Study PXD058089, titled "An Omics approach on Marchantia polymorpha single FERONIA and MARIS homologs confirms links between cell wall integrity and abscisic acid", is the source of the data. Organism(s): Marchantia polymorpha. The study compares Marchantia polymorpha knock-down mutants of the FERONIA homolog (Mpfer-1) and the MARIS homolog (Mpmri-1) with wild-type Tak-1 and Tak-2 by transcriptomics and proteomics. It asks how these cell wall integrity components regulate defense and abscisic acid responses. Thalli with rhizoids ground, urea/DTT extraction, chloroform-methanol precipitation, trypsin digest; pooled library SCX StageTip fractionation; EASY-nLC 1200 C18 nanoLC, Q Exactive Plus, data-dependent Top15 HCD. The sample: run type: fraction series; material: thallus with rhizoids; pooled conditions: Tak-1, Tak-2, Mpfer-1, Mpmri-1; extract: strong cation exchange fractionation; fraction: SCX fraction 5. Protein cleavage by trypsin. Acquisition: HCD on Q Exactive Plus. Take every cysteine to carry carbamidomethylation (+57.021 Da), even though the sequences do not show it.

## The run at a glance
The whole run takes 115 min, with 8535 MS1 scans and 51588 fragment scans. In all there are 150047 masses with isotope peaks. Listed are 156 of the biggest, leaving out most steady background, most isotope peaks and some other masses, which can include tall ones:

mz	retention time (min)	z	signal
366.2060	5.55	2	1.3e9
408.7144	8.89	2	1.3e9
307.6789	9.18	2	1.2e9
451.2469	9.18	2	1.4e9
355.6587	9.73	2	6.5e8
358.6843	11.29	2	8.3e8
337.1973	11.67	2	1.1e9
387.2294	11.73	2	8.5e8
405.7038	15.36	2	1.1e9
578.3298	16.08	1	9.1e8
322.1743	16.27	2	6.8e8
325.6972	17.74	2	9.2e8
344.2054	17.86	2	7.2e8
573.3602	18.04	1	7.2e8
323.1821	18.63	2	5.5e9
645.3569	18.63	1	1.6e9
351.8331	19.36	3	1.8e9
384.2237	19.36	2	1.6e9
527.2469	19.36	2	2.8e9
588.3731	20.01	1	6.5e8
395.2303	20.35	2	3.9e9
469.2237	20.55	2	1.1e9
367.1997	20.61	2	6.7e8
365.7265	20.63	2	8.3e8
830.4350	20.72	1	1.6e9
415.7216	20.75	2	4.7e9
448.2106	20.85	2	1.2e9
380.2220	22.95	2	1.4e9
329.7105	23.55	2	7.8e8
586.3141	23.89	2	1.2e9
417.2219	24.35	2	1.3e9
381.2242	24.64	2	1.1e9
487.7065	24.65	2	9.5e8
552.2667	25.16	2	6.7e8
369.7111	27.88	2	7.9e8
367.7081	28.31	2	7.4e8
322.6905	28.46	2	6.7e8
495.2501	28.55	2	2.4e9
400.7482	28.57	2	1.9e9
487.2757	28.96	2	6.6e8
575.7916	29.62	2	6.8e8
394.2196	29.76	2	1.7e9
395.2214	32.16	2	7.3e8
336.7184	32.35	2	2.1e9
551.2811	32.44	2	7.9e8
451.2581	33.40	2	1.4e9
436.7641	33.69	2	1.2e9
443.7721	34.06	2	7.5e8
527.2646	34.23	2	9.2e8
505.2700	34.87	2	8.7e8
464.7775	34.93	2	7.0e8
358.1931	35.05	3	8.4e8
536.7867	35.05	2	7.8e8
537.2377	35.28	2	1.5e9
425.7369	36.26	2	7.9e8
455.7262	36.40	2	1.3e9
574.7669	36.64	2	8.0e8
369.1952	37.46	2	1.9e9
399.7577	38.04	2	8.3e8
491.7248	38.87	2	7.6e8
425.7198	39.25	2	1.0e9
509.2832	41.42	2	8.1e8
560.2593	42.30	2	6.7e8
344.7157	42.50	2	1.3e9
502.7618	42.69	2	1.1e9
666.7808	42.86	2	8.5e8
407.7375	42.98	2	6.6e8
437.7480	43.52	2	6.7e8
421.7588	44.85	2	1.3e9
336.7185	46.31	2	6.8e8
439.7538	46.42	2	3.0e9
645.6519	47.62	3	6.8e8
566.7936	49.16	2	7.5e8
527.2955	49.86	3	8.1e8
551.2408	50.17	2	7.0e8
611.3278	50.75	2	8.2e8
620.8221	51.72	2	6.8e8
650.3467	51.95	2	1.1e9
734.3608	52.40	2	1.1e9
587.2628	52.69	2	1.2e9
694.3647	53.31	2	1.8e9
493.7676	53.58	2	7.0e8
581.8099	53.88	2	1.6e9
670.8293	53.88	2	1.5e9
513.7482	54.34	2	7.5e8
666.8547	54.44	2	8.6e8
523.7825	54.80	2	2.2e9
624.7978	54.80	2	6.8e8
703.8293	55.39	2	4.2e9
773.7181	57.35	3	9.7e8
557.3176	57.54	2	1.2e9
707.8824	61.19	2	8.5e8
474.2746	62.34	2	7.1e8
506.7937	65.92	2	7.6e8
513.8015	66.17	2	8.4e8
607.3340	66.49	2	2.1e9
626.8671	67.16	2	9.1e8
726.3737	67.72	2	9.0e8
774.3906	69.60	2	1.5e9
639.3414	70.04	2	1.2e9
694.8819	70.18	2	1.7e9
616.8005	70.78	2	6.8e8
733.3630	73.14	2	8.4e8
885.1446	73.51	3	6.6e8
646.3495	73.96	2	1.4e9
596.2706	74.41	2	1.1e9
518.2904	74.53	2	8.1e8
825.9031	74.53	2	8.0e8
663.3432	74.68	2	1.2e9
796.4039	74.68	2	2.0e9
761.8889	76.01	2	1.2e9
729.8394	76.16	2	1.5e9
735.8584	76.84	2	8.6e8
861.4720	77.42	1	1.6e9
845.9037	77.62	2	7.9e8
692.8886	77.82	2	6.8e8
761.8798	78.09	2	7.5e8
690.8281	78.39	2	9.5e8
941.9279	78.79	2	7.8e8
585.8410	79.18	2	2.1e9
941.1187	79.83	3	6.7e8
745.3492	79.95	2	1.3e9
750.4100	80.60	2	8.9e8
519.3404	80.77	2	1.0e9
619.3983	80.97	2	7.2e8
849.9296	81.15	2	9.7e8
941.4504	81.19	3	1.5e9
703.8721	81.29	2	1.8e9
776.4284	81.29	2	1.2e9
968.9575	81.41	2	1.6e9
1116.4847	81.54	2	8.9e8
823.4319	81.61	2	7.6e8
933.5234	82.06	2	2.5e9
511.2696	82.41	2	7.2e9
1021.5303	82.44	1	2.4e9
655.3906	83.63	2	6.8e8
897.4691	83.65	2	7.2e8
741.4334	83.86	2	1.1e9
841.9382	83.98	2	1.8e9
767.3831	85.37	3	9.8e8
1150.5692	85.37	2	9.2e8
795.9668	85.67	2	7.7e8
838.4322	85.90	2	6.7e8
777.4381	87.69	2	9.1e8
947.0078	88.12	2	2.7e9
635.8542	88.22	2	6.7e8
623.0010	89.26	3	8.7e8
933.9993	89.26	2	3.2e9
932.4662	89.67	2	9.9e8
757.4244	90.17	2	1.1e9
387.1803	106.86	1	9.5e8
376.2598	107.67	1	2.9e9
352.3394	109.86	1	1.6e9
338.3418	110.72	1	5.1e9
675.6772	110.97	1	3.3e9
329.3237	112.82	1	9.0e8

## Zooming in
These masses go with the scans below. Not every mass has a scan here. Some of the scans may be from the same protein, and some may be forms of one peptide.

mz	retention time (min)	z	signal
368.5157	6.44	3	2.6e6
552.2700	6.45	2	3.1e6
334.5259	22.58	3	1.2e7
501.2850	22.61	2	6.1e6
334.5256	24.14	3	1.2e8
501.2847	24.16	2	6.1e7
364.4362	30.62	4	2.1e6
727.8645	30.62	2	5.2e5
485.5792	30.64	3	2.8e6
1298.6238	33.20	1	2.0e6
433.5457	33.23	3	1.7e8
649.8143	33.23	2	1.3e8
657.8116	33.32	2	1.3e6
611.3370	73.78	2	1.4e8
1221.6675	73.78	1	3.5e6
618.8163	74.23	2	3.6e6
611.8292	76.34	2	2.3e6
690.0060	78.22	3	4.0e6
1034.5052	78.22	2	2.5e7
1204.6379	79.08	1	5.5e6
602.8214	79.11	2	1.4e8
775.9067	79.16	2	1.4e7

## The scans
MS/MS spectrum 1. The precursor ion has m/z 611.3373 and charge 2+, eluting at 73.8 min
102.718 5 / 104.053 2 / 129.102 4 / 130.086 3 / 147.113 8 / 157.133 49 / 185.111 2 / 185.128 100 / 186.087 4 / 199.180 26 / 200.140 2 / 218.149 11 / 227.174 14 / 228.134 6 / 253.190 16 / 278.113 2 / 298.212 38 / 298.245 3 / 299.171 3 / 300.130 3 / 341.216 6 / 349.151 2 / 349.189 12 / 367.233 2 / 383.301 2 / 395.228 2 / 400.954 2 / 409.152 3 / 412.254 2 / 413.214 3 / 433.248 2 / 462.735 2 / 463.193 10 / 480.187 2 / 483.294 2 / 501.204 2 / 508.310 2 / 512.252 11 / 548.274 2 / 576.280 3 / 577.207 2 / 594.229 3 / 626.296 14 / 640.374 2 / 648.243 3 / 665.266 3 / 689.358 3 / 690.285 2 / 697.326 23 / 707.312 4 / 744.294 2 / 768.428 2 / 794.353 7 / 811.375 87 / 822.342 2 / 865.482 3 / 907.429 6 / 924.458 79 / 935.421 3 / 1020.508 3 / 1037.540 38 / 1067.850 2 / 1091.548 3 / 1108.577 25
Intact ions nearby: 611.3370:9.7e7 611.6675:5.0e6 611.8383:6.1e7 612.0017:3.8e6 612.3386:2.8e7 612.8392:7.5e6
Peak labels:
  147.113 y1+ +K
  218.149 y2+ +A
  349.189 y3+ +M
  512.252 y4+ +Y
  626.296 y5+ +N
  697.326 y6+ +A
  811.375 y7+ +N
  924.458 y8+ +L
  462.735 y8++
  1037.540 y9+ +I
  1108.577 y10+ +A
  185.128 b2+ +IA
  298.212 b3+ +I
  129.102 y1-H2O+
  130.086 y1-NH3+
  200.140 y2-H2O+
  794.353 y7-NH3+
  907.429 y8-NH3+
  1020.508 y9-NH3+
  1091.548 y10-NH3+
  508.310 b5-NH3+
  157.133 a2+
  186.087 internal NA
  199.180 internal IL-CO
  227.174 internal IL
  228.134 internal LN
  278.113 internal NY
  299.171 internal LNA
  300.130 internal NAN
  341.216 internal ILN
  349.151 internal ANY
  409.152 internal NYM
  412.254 internal AILN
  413.214 internal LNAN
  463.193 internal NANY
  480.187 internal ANYM
  104.053 M immonium
Assignment: IAILNANYMAK [99%]

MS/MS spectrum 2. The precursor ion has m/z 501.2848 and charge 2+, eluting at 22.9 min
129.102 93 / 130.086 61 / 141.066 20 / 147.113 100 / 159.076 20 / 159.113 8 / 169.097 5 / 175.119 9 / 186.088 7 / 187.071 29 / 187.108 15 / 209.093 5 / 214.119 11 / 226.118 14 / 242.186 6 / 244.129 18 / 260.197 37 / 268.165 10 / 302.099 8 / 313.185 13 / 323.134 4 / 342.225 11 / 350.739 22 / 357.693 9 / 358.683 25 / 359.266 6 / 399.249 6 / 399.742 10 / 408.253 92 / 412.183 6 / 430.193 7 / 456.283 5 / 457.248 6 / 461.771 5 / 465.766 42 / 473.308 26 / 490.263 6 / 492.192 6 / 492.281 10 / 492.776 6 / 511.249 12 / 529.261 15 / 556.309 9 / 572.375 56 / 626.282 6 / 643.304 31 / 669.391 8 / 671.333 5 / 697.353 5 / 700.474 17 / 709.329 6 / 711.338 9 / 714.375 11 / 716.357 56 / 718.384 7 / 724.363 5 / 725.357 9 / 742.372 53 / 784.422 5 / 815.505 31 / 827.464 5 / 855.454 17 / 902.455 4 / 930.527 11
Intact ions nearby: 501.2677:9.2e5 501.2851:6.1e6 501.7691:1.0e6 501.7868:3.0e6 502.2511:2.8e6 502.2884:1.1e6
Peak labels:
  147.113 y1+ +K
  260.197 y2+ +L
  359.266 y3+ +V
  473.308 y4+ +N
  572.375 y5+ +V
  700.474 y6+ +K
  350.739 y6++
  815.505 y7+ +D
  408.253 y7++
  930.527 y8+ +D
  465.766 y8++
  187.071 b2+ +AD
  302.099 b3+ +D
  430.193 b4+ +K
  529.261 b5+ +V
  643.304 b6+ +N
  742.372 b7+ +V
  855.454 b8+ +L
  129.102 y1-H2O+
  130.086 y1-NH3+
  242.186 y2-H2O+
  456.283 y4-NH3+
  342.225 y6-NH3++
  399.249 y7-H2O++
  399.742 y7-NH3++
  457.248 y8-NH3++
  412.183 b4-H2O+
  511.249 b5-H2O+
  626.282 b6-NH3+
  724.363 b7-H2O+
  159.076 a2+
  714.375 a7+
  827.464 a8+
  492.281 prec-H2O++
  492.776 prec-NH3++
  214.119 internal VN
  244.129 internal DK
  313.185 internal VNV
Assignment: ADDKVNVLK [99%]

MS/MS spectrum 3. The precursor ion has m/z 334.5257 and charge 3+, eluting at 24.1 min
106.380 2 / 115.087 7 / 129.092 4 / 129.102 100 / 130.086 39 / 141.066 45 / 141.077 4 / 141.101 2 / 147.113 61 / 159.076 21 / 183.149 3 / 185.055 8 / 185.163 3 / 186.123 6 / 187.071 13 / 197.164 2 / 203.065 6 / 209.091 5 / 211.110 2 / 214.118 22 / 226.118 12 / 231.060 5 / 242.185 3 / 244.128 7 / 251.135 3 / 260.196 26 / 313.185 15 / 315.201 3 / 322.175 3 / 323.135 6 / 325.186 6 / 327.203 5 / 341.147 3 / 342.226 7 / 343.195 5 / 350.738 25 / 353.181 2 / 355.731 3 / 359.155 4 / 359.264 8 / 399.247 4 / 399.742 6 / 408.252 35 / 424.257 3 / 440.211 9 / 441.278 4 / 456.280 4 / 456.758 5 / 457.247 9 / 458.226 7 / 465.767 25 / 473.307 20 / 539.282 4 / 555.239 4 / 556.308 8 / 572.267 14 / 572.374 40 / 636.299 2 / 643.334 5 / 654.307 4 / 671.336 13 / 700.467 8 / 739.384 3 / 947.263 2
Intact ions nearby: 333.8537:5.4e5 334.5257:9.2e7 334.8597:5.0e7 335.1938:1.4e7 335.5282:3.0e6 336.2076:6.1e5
Same neutral mass as scan 2, at another charge. Recurring here: scan 2's y2+, y3+, y4+, y5+, y6+, y6++, y7++ and y8++.
Peak labels:
  147.113 y1+ +K
  260.196 y2+ +L
  359.264 y3+ +V
  473.307 y4+ +N
  572.374 y5+ +V
  700.467 y6+ +K
  350.738 y6++
  408.252 y7++ +D
  465.767 y8++ +D
  187.071 b2+ +AD
  129.102 y1-H2O+
  130.086 y1-NH3+
  242.185 y2-H2O+
  456.280 y4-NH3+
  342.226 y6-NH3++
  399.247 y7-H2O++
  399.742 y7-NH3++
  456.758 y8-H2O++
  159.076 a2+
  186.123 internal VN-CO
  203.065 internal DD-CO
  214.118 internal VN
  231.060 internal DD
  244.128 internal DK
  313.185 internal VNV
  327.203 internal NVL
  343.195 internal DKV
  359.155 internal DDK
  441.278 internal KVNV
  458.226 internal DDKV
Assignment: ADDKVNVLK [99%]

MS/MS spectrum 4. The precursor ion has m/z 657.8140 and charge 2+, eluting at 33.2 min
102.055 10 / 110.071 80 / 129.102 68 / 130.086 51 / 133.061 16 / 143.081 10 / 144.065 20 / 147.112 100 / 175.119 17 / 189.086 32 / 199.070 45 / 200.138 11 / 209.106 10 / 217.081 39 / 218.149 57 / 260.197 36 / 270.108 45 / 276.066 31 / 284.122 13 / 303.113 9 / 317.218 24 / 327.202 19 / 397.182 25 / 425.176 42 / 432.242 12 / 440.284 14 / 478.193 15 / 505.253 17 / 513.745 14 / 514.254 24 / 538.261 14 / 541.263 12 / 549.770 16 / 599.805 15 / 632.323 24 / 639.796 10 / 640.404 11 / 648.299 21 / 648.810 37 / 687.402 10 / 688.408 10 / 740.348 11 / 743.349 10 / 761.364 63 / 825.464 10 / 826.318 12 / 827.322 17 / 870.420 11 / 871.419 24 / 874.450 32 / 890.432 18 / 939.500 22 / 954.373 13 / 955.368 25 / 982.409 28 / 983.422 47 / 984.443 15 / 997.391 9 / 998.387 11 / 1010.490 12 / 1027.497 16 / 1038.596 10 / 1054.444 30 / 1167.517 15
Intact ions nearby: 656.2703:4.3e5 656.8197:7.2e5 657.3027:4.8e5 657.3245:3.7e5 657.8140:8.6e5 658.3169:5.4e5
Peak labels:
  147.112 y1+ +K
  218.149 y2+ +A
  317.218 y3+ +V
  432.242 y4+ +D
  632.323 y6+ +AE
  761.364 y7+ +E
  874.450 y8+ +I
  1027.497 y9+ +H(ox)
  514.254 y9++
  549.770 y10++ +A
  217.081 b2+ +DT
  998.387 b9+
  129.102 y1-H2O+
  130.086 y1-NH3+
  200.138 y2-H2O+
  743.349 y7-H2O+
  1010.490 y9-NH3+
  505.253 y9-H2O++
  541.263 y10-NH3++
  199.070 b2-H2O+
  270.108 b3-H2O+
  189.086 a2+
  648.810 prec-H2O++
  102.055 E immonium
  110.071 H immonium
Assignment: DTAH(ox)IEAEDVAK [30%]; or none of these [70%]

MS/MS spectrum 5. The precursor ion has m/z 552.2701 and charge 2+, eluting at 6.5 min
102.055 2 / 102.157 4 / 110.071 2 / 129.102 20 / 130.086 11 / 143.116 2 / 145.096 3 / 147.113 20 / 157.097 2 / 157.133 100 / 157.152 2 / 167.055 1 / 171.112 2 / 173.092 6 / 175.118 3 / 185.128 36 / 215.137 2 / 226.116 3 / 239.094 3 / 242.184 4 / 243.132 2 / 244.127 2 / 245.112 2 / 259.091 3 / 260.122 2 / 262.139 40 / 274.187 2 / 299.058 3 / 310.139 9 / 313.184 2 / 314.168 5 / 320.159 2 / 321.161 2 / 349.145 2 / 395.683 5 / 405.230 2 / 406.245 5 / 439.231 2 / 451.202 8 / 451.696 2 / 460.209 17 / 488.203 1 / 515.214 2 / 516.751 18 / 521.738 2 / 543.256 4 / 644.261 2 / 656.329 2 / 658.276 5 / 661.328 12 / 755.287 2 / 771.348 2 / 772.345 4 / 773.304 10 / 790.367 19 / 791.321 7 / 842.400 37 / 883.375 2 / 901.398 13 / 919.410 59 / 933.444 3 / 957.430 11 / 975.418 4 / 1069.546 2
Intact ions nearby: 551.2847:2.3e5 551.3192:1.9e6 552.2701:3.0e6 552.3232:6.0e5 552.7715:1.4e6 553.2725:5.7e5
Peak labels:
  147.113 y1+ +K
  262.139 y2+ +D
  661.328 y6+
  790.367 y7+ +E
  395.683 y7++
  919.410 y8+ +E
  460.209 y8++
  516.751 y9++ +I
  185.128 b2+ +AI
  314.168 b3+ +E
  656.329 b6+ +EGR
  842.400 b8+ +AD
  957.430 b9+ +D
  129.102 y1-H2O+
  130.086 y1-NH3+
  244.127 y2-H2O+
  245.112 y2-NH3+
  901.398 y8-H2O+
  451.202 y8-H2O++
  451.696 y8-NH3++
  320.159 b6-NH3++
  157.133 a2+
  215.137 internal IE-CO
  243.132 internal IE
  259.091 internal EE
  102.055 E immonium
Assignment: AIEEGRADDK [99%]

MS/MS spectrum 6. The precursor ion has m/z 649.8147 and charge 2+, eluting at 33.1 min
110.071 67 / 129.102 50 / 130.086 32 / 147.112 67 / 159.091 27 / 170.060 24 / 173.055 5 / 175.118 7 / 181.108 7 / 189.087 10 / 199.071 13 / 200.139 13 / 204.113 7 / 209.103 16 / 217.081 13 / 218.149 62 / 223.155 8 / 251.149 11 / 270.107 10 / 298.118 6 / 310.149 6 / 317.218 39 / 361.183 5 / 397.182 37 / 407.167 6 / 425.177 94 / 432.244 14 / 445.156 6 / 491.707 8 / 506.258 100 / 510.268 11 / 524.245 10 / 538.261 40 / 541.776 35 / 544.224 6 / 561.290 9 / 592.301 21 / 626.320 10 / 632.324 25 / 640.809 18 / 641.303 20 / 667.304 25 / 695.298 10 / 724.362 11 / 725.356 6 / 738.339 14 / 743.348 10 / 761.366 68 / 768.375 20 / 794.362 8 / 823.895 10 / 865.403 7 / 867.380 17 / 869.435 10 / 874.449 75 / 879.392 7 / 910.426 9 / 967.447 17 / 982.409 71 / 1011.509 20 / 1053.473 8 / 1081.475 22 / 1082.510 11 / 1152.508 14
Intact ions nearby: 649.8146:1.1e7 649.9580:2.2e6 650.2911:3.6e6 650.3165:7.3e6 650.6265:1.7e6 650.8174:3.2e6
Peak labels:
  147.112 y1+ +K
  218.149 y2+ +A
  317.218 y3+ +V
  432.244 y4+ +D
  561.290 y5+ +E
  632.324 y6+ +A
  761.366 y7+ +E
  874.449 y8+ +I
  1011.509 y9+ +H
  506.258 y9++
  541.776 y10++ +A
  592.301 y11++ +T
  217.081 b2+ +DT
  425.177 b4+ +AH
  538.261 b5+ +I
  667.304 b6+ +E
  738.339 b7+ +A
  867.380 b8+ +E
  982.409 b9+ +D
  491.707 b9++
  1081.475 b10+ +V
  1152.508 b11+ +A
  129.102 y1-H2O+
  130.086 y1-NH3+
  200.139 y2-H2O+
  743.348 y7-H2O+
  199.071 b2-H2O+
  270.107 b3-H2O+
  407.167 b4-H2O+
  189.087 a2+
  397.182 a4+
  510.268 a5+
  640.809 prec-H2O++
  641.303 prec-NH3++
  181.108 internal AH-CO
  209.103 internal AH
  223.155 internal HI-CO
  251.149 internal HI
  310.149 internal TAH
  445.156 internal EAED
  110.071 H immonium
Assignment: DTAHIEAEDVAK [99%]

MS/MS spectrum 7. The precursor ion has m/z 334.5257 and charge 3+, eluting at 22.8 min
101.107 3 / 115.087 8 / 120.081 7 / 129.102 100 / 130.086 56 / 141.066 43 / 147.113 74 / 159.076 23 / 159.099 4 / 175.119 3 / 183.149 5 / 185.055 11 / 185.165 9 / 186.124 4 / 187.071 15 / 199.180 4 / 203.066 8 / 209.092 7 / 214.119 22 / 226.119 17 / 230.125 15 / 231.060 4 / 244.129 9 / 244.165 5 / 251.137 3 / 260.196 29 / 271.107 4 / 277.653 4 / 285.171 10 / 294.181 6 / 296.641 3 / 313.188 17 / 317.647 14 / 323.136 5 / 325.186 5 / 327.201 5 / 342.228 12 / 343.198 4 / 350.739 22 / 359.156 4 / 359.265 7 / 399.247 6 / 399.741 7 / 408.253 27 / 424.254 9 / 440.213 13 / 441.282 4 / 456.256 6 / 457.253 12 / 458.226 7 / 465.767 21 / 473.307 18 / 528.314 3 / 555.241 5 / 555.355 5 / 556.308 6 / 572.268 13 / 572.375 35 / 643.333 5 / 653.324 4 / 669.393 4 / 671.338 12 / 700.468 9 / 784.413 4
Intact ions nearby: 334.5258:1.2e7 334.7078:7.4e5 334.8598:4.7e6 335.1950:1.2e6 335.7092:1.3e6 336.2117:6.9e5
Same precursor as scan 3. The peaks in common include scan 3's y2+, y3+, y4+, y5+, y6+, y6++, y7++ and y8++.
Peak labels:
  147.113 y1+ +K
  260.196 y2+ +L
  359.265 y3+ +V
  473.307 y4+ +N
  572.375 y5+ +V
  700.468 y6+ +K
  350.739 y6++
  408.253 y7++ +D
  465.767 y8++ +D
  187.071 b2+ +AD
  129.102 y1-H2O+
  130.086 y1-NH3+
  555.355 y5-NH3+
  342.228 y6-NH3++
  399.247 y7-H2O++
  399.741 y7-NH3++
  457.253 y8-NH3++
  159.076 a2+
  186.124 internal VN-CO
  203.066 internal DD-CO
  214.119 internal VN
  231.060 internal DD
  244.129 internal DK
  313.188 internal VNV
  327.201 internal NVL
  343.198 internal DKV
  359.156 internal DDK
  441.282 internal KVNV
  458.226 internal DDKV
  101.107 K immonium
Assignment: ADDKVNVLK [99%]

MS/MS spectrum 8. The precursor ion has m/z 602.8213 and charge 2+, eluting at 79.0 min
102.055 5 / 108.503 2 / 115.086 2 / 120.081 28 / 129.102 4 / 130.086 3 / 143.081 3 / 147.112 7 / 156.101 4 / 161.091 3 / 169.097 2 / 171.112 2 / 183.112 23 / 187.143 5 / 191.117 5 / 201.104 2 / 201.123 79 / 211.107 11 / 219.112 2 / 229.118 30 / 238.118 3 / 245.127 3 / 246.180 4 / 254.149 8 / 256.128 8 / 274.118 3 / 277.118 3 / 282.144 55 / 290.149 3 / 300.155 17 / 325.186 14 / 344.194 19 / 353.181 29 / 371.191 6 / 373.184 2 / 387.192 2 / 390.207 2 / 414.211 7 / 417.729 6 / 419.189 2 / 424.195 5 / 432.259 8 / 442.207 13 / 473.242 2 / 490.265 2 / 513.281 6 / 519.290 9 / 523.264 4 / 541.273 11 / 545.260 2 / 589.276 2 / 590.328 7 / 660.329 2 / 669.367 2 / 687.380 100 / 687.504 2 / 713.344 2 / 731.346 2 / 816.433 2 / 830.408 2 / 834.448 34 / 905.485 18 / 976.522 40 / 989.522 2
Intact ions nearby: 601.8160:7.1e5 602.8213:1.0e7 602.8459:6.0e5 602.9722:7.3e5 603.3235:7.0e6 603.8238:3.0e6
Peak labels:
  147.112 y1+ +K
  246.180 y2+ +V
  432.259 y3+ +W
  519.290 y4+ +S
  590.328 y5+ +A
  687.380 y6+ +P
  344.194 y6++
  834.448 y7+ +F
  417.729 y7++
  905.485 y8+ +A
  976.522 y9+ +A
  229.118 b2+ +EV
  300.155 b3+ +A
  371.191 b4+ +A
  129.102 y1-H2O+
  130.086 y1-NH3+
  669.367 y6-H2O+
  816.433 y7-H2O+
  211.107 b2-H2O+
  282.144 b3-H2O+
  353.181 b4-H2O+
  102.055 a1+
  201.123 a2+
  115.086 internal AA-CO
  143.081 internal AA
  169.097 internal PA
  171.112 internal VA
  191.117 internal AF-CO
  219.112 internal AF
  238.118 internal PAS-H2O
  245.127 internal FP
  256.128 internal PAS
  274.118 internal SW
  290.149 internal AAF
  373.184 internal SWV
  442.207 internal PASW
  541.273 internal PASWV
  120.081 F immonium
Assignment: EVAAFPASWVK [99%]

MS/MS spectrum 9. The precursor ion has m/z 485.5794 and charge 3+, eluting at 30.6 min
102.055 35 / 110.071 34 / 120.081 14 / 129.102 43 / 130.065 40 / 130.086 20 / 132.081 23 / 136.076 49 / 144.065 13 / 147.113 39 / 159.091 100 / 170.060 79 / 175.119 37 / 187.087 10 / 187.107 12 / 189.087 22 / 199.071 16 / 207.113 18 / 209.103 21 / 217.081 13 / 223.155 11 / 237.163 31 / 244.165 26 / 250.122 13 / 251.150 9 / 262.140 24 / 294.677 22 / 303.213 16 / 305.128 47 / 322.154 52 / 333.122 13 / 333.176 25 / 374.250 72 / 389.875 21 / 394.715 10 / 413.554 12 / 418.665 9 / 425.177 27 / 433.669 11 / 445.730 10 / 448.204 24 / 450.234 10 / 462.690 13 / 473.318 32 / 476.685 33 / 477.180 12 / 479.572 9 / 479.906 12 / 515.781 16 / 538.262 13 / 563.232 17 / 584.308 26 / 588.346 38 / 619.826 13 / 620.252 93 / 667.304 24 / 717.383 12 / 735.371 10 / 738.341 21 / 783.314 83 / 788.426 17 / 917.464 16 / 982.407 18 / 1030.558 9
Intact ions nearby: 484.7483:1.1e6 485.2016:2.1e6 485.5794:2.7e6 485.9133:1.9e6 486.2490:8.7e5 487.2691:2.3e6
Against scan 6, this peptide measures about 156.10 Da heavier. The peaks in common include scan 6's b2+, b4+, b5+, b6+, b7+ and b9+. Shifted by that mass: that scan's y1+ to 303.213 (y2+ here), y2+ to 374.250 (y3+ here), y3+ to 473.318 (y4+ here), y4+ to 588.346 (y5+ here), y5+ to 717.383 (y6+ here).
Peak labels:
  175.119 y1+ +R
  303.213 y2+ +K
  374.250 y3+ +A
  473.318 y4+ +V
  237.163 y4++
  588.346 y5+ +D
  294.677 y5++
  717.383 y6+ +E
  788.426 y7+ +A
  394.715 y7++
  917.464 y8+ +E
  1030.558 y9+ +I
  515.781 y9++
  584.308 y10++ +H
  389.875 y10+++
  619.826 y11++ +A
  413.554 y11+++
  217.081 b2+ +DT
  425.177 b4+ +AH
  538.262 b5+ +I
  667.304 b6+ +E
  738.341 b7+ +A
  982.407 b9+ +ED
  450.234 y8-H2O++
  199.071 b2-H2O+
  189.087 a2+
  479.572 prec-H2O+++
  479.906 prec-NH3+++
  102.055 E immonium
  110.071 H immonium
Assignment: DTAHIEAEDVAKR [99%]
Looks chimeric with: WYGDDADK [z=2] - y1+ 147.113, y2+ 262.140, y3+ 333.176, y4+ 448.204, y5+ 563.232, y6+ 620.252, y7+ 783.314

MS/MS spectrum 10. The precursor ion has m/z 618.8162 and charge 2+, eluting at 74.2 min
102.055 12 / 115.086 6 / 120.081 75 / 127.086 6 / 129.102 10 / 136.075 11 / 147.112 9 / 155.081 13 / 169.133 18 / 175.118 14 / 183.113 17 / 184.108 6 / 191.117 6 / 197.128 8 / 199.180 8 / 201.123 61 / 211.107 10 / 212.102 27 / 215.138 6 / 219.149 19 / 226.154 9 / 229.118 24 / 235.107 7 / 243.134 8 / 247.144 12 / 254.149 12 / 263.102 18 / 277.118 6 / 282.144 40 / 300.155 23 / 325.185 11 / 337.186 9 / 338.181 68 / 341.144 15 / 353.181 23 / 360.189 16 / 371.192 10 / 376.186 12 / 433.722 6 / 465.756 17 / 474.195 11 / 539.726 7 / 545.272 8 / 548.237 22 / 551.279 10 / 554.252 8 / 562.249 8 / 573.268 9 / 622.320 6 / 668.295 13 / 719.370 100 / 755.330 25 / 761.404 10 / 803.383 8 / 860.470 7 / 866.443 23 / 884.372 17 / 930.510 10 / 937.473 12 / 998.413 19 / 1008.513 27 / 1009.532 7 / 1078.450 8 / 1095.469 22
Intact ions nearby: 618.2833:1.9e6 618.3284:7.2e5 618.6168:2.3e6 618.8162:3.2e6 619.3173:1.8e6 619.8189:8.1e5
Relative to scan 8, the neutral mass is about 31.99 Da heavier. Shared peaks include that scan's b2+, b3+, b4+ and y1+. Moved by the same mass, divided by the ion's charge: that scan's y4+ to 551.279, y5+ to 622.320, y6+ to 719.370, y6++ to 360.189, y7+ to 866.443.
Peak labels:
  147.112 y1+ +K
  551.279 y4+ +SW(diox)V
  622.320 y5+ +A
  719.370 y6+ +P
  360.189 y6++
  866.443 y7+ +F
  433.722 y7++
  937.473 y8+ +A
  1008.513 y9+ +A
  229.118 b2+ +EV
  300.155 b3+ +A
  371.192 b4+ +A
  129.102 y1-H2O+
  211.107 b2-H2O+
  282.144 b3-H2O+
  353.181 b4-H2O+
  102.055 a1+
  201.123 a2+
  474.195 internal PASW(diox)
  573.268 internal PASW(diox)V
  120.081 F immonium
Assignment: EVAAFPASW(diox)VK [85%]; or none of these [15%]

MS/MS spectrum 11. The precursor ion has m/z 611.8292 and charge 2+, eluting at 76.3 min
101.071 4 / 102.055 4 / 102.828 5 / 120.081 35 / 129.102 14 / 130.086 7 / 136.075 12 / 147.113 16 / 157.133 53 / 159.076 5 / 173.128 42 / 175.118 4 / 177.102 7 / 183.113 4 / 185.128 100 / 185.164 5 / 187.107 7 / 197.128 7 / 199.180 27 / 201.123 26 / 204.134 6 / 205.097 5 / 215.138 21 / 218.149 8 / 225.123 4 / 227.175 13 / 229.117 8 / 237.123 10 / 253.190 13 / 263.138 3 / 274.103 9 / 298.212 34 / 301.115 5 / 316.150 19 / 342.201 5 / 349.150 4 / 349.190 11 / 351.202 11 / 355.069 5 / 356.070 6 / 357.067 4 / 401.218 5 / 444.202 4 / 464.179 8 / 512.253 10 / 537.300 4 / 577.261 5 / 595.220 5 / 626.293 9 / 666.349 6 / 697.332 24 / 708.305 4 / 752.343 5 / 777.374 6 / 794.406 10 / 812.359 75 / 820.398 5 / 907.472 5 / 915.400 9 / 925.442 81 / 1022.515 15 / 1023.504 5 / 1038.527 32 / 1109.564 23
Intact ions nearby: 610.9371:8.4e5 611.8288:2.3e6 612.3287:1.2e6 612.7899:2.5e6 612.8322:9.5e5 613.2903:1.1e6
Compared with scan 1, the neutral mass is about 0.98 Da heavier. Recurring here: that scan's b2+, b3+, y1+, y2+, y3+, y4+, y5+ and y6+. Moved by the same mass: that scan's y7+ to 812.359, y8+ to 925.442, y9+ to 1038.527, y10+ to 1109.564.
Peak labels:
  147.113 y1+ +K
  218.149 y2+ +A
  349.190 y3+ +M
  512.253 y4+ +Y
  626.293 y5+ +N
  697.332 y6+ +A
  812.359 y7+ +N(deam)
  925.442 y8+ +L
  1038.527 y9+ +I
  1109.564 y10+ +A
  185.128 b2+ +IA
  298.212 b3+ +I
  129.102 y1-H2O+
  130.086 y1-NH3+
  201.123 y2-NH3+
  157.133 a2+
  199.180 internal IL-CO
  227.175 internal IL
  229.117 internal LN(deam)
  301.115 internal N(deam)AN
  342.201 internal ILN(deam)
  349.150 internal ANY
  464.179 internal N(deam)ANY
  136.075 Y immonium
Assignment: IAILN(deam)ANYMAK [99%]

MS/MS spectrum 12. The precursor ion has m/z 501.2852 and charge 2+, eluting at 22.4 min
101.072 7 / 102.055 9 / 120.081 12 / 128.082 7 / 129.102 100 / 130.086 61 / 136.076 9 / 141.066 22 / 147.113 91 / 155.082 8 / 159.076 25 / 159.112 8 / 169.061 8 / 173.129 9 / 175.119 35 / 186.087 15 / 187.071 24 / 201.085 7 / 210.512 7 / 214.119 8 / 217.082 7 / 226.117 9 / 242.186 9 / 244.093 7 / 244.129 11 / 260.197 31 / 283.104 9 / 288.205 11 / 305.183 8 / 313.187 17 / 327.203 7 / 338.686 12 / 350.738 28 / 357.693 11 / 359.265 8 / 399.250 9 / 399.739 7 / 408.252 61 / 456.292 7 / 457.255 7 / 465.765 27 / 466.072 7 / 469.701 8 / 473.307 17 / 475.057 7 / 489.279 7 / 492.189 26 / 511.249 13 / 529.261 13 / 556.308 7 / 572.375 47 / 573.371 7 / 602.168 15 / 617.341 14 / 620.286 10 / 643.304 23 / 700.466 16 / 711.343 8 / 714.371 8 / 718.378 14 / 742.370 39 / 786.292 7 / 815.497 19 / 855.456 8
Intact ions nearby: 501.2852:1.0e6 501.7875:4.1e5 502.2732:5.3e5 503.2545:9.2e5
The same neutral mass as scan 3, in a different charge state, but 2 min earlier. Recurring here: that scan's y2+, y3+, y4+, y5+, y6+, y6++, y7++ and y8++.
Peak labels:
  147.113 y1+ +K
  260.197 y2+ +L
  359.265 y3+ +V
  473.307 y4+ +N
  572.375 y5+ +V
  700.466 y6+ +K
  350.738 y6++
  815.497 y7+ +D
  408.252 y7++
  465.765 y8++ +D
  187.071 b2+ +AD
  529.261 b5+ +DKV
  643.304 b6+ +N
  742.370 b7+ +V
  855.456 b8+ +L
  129.102 y1-H2O+
  130.086 y1-NH3+
  242.186 y2-H2O+
  399.250 y7-H2O++
  399.739 y7-NH3++
  457.255 y8-NH3++
  169.061 b2-H2O+
  511.249 b5-H2O+
  159.076 a2+
  214.119 internal VN
  244.129 internal DK
  313.187 internal VNV
  327.203 internal NVL
Assignment: ADDKVNVLK [99%]

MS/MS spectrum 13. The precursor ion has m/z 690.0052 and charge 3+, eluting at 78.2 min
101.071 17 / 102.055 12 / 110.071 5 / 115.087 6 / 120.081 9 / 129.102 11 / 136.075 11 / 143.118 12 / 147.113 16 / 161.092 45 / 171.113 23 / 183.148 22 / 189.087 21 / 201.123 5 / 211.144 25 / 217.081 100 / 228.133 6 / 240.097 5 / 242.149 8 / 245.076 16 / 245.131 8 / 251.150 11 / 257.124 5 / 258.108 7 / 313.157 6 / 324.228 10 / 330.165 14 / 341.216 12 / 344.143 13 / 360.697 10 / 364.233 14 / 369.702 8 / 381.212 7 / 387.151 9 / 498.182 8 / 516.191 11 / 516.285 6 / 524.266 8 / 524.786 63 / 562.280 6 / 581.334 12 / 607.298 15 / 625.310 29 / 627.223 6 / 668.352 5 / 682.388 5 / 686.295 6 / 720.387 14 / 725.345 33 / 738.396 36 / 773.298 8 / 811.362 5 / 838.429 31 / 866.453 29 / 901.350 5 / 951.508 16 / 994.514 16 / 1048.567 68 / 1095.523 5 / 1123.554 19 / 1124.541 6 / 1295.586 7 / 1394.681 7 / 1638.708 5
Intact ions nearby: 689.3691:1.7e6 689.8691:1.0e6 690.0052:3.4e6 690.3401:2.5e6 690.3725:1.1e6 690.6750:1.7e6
Peak labels:
  161.092 y2+ +AA
  251.150 b2+ +HL
  364.233 b3+ +I
  524.266 b4+ +C
  625.310 b5+ +T
  313.157 b5++
  738.396 b6+ +L
  369.702 b6++
  866.453 b7+ +Q
  994.514 b8+ +Q
  1123.554 b9+ +E
  562.280 b9++
  1394.681 b12+ +N(deam)GV
  242.149 y3-H2O+
  607.298 b5-H2O+
  720.387 b6-H2O+
  360.697 b6-H2O++
  811.362 b14-NH3++
  341.216 internal VAVA
  344.143 internal VDE
  387.151 internal N(deam)GVD
  101.071 Q immonium
  102.055 E immonium
  110.071 H immonium
Assignment: HLICTLQQEN(deam)GVDEVAVAA [95%]

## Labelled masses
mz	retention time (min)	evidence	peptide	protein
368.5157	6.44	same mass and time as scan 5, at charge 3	AIEEGRADDK	Glycine cleavage system P protein (A0A176W5Y8)
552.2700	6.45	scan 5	AIEEGRADDK	Glycine cleavage system P protein (A0A176W5Y8)
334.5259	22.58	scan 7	ADDKVNVLK	Glycine cleavage system P protein (A0A176W5Y8)
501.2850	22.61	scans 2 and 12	ADDKVNVLK	Glycine cleavage system P protein (A0A176W5Y8)
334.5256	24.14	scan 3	ADDKVNVLK	Glycine cleavage system P protein (A0A176W5Y8)
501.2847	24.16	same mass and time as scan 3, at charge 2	ADDKVNVLK	Glycine cleavage system P protein (A0A176W5Y8)
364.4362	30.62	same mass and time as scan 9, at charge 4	DTAHIEAEDVAKR	Glycine cleavage system P protein (A0A176W5Y8)
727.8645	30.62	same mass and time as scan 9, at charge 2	DTAHIEAEDVAKR	Glycine cleavage system P protein (A0A176W5Y8)
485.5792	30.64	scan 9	DTAHIEAEDVAKR	Glycine cleavage system P protein (A0A176W5Y8)
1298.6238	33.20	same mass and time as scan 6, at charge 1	DTAHIEAEDVAK	Glycine cleavage system P protein (A0A176W5Y8)
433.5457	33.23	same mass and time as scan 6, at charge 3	DTAHIEAEDVAK	Glycine cleavage system P protein (A0A176W5Y8)
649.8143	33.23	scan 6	DTAHIEAEDVAK	Glycine cleavage system P protein (A0A176W5Y8)
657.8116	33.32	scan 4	DTAH(ox)IEAEDVAK (only a guess)	Glycine cleavage system P protein (A0A176W5Y8), if the peptide is right
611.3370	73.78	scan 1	IAILNANYMAK	Glycine cleavage system P protein (A0A176W5Y8)
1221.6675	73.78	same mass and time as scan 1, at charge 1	IAILNANYMAK	Glycine cleavage system P protein (A0A176W5Y8)
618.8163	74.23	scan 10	EVAAFPASW(diox)VK	Glycine cleavage system P protein (A0A176W5Y8)
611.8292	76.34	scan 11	IAILN(deam)ANYMAK	Glycine cleavage system P protein (A0A176W5Y8)
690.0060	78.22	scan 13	HLICTLQQEN(deam)GVDEVAVAA	Glycine cleavage system P protein (A0A176W5Y8)
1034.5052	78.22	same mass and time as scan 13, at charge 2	HLICTLQQEN(deam)GVDEVAVAA	Glycine cleavage system P protein (A0A176W5Y8)
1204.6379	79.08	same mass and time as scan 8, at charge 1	EVAAFPASWVK	Glycine cleavage system P protein (A0A176W5Y8)
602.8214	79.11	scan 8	EVAAFPASWVK	Glycine cleavage system P protein (A0A176W5Y8)
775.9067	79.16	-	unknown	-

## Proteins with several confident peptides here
- Scans 1, 2, 3, 5, 6, 7, 8, 9, 10, 11, 12 and 13: 7 peptides of Glycine cleavage system P protein (AXG93_1062s1130, A0A176W5Y8). These scans cover residues 861-871, 901-913, 961-975, 996-1006 and 1025-1043 of its 1043 residues. Scan 4 may belong here too.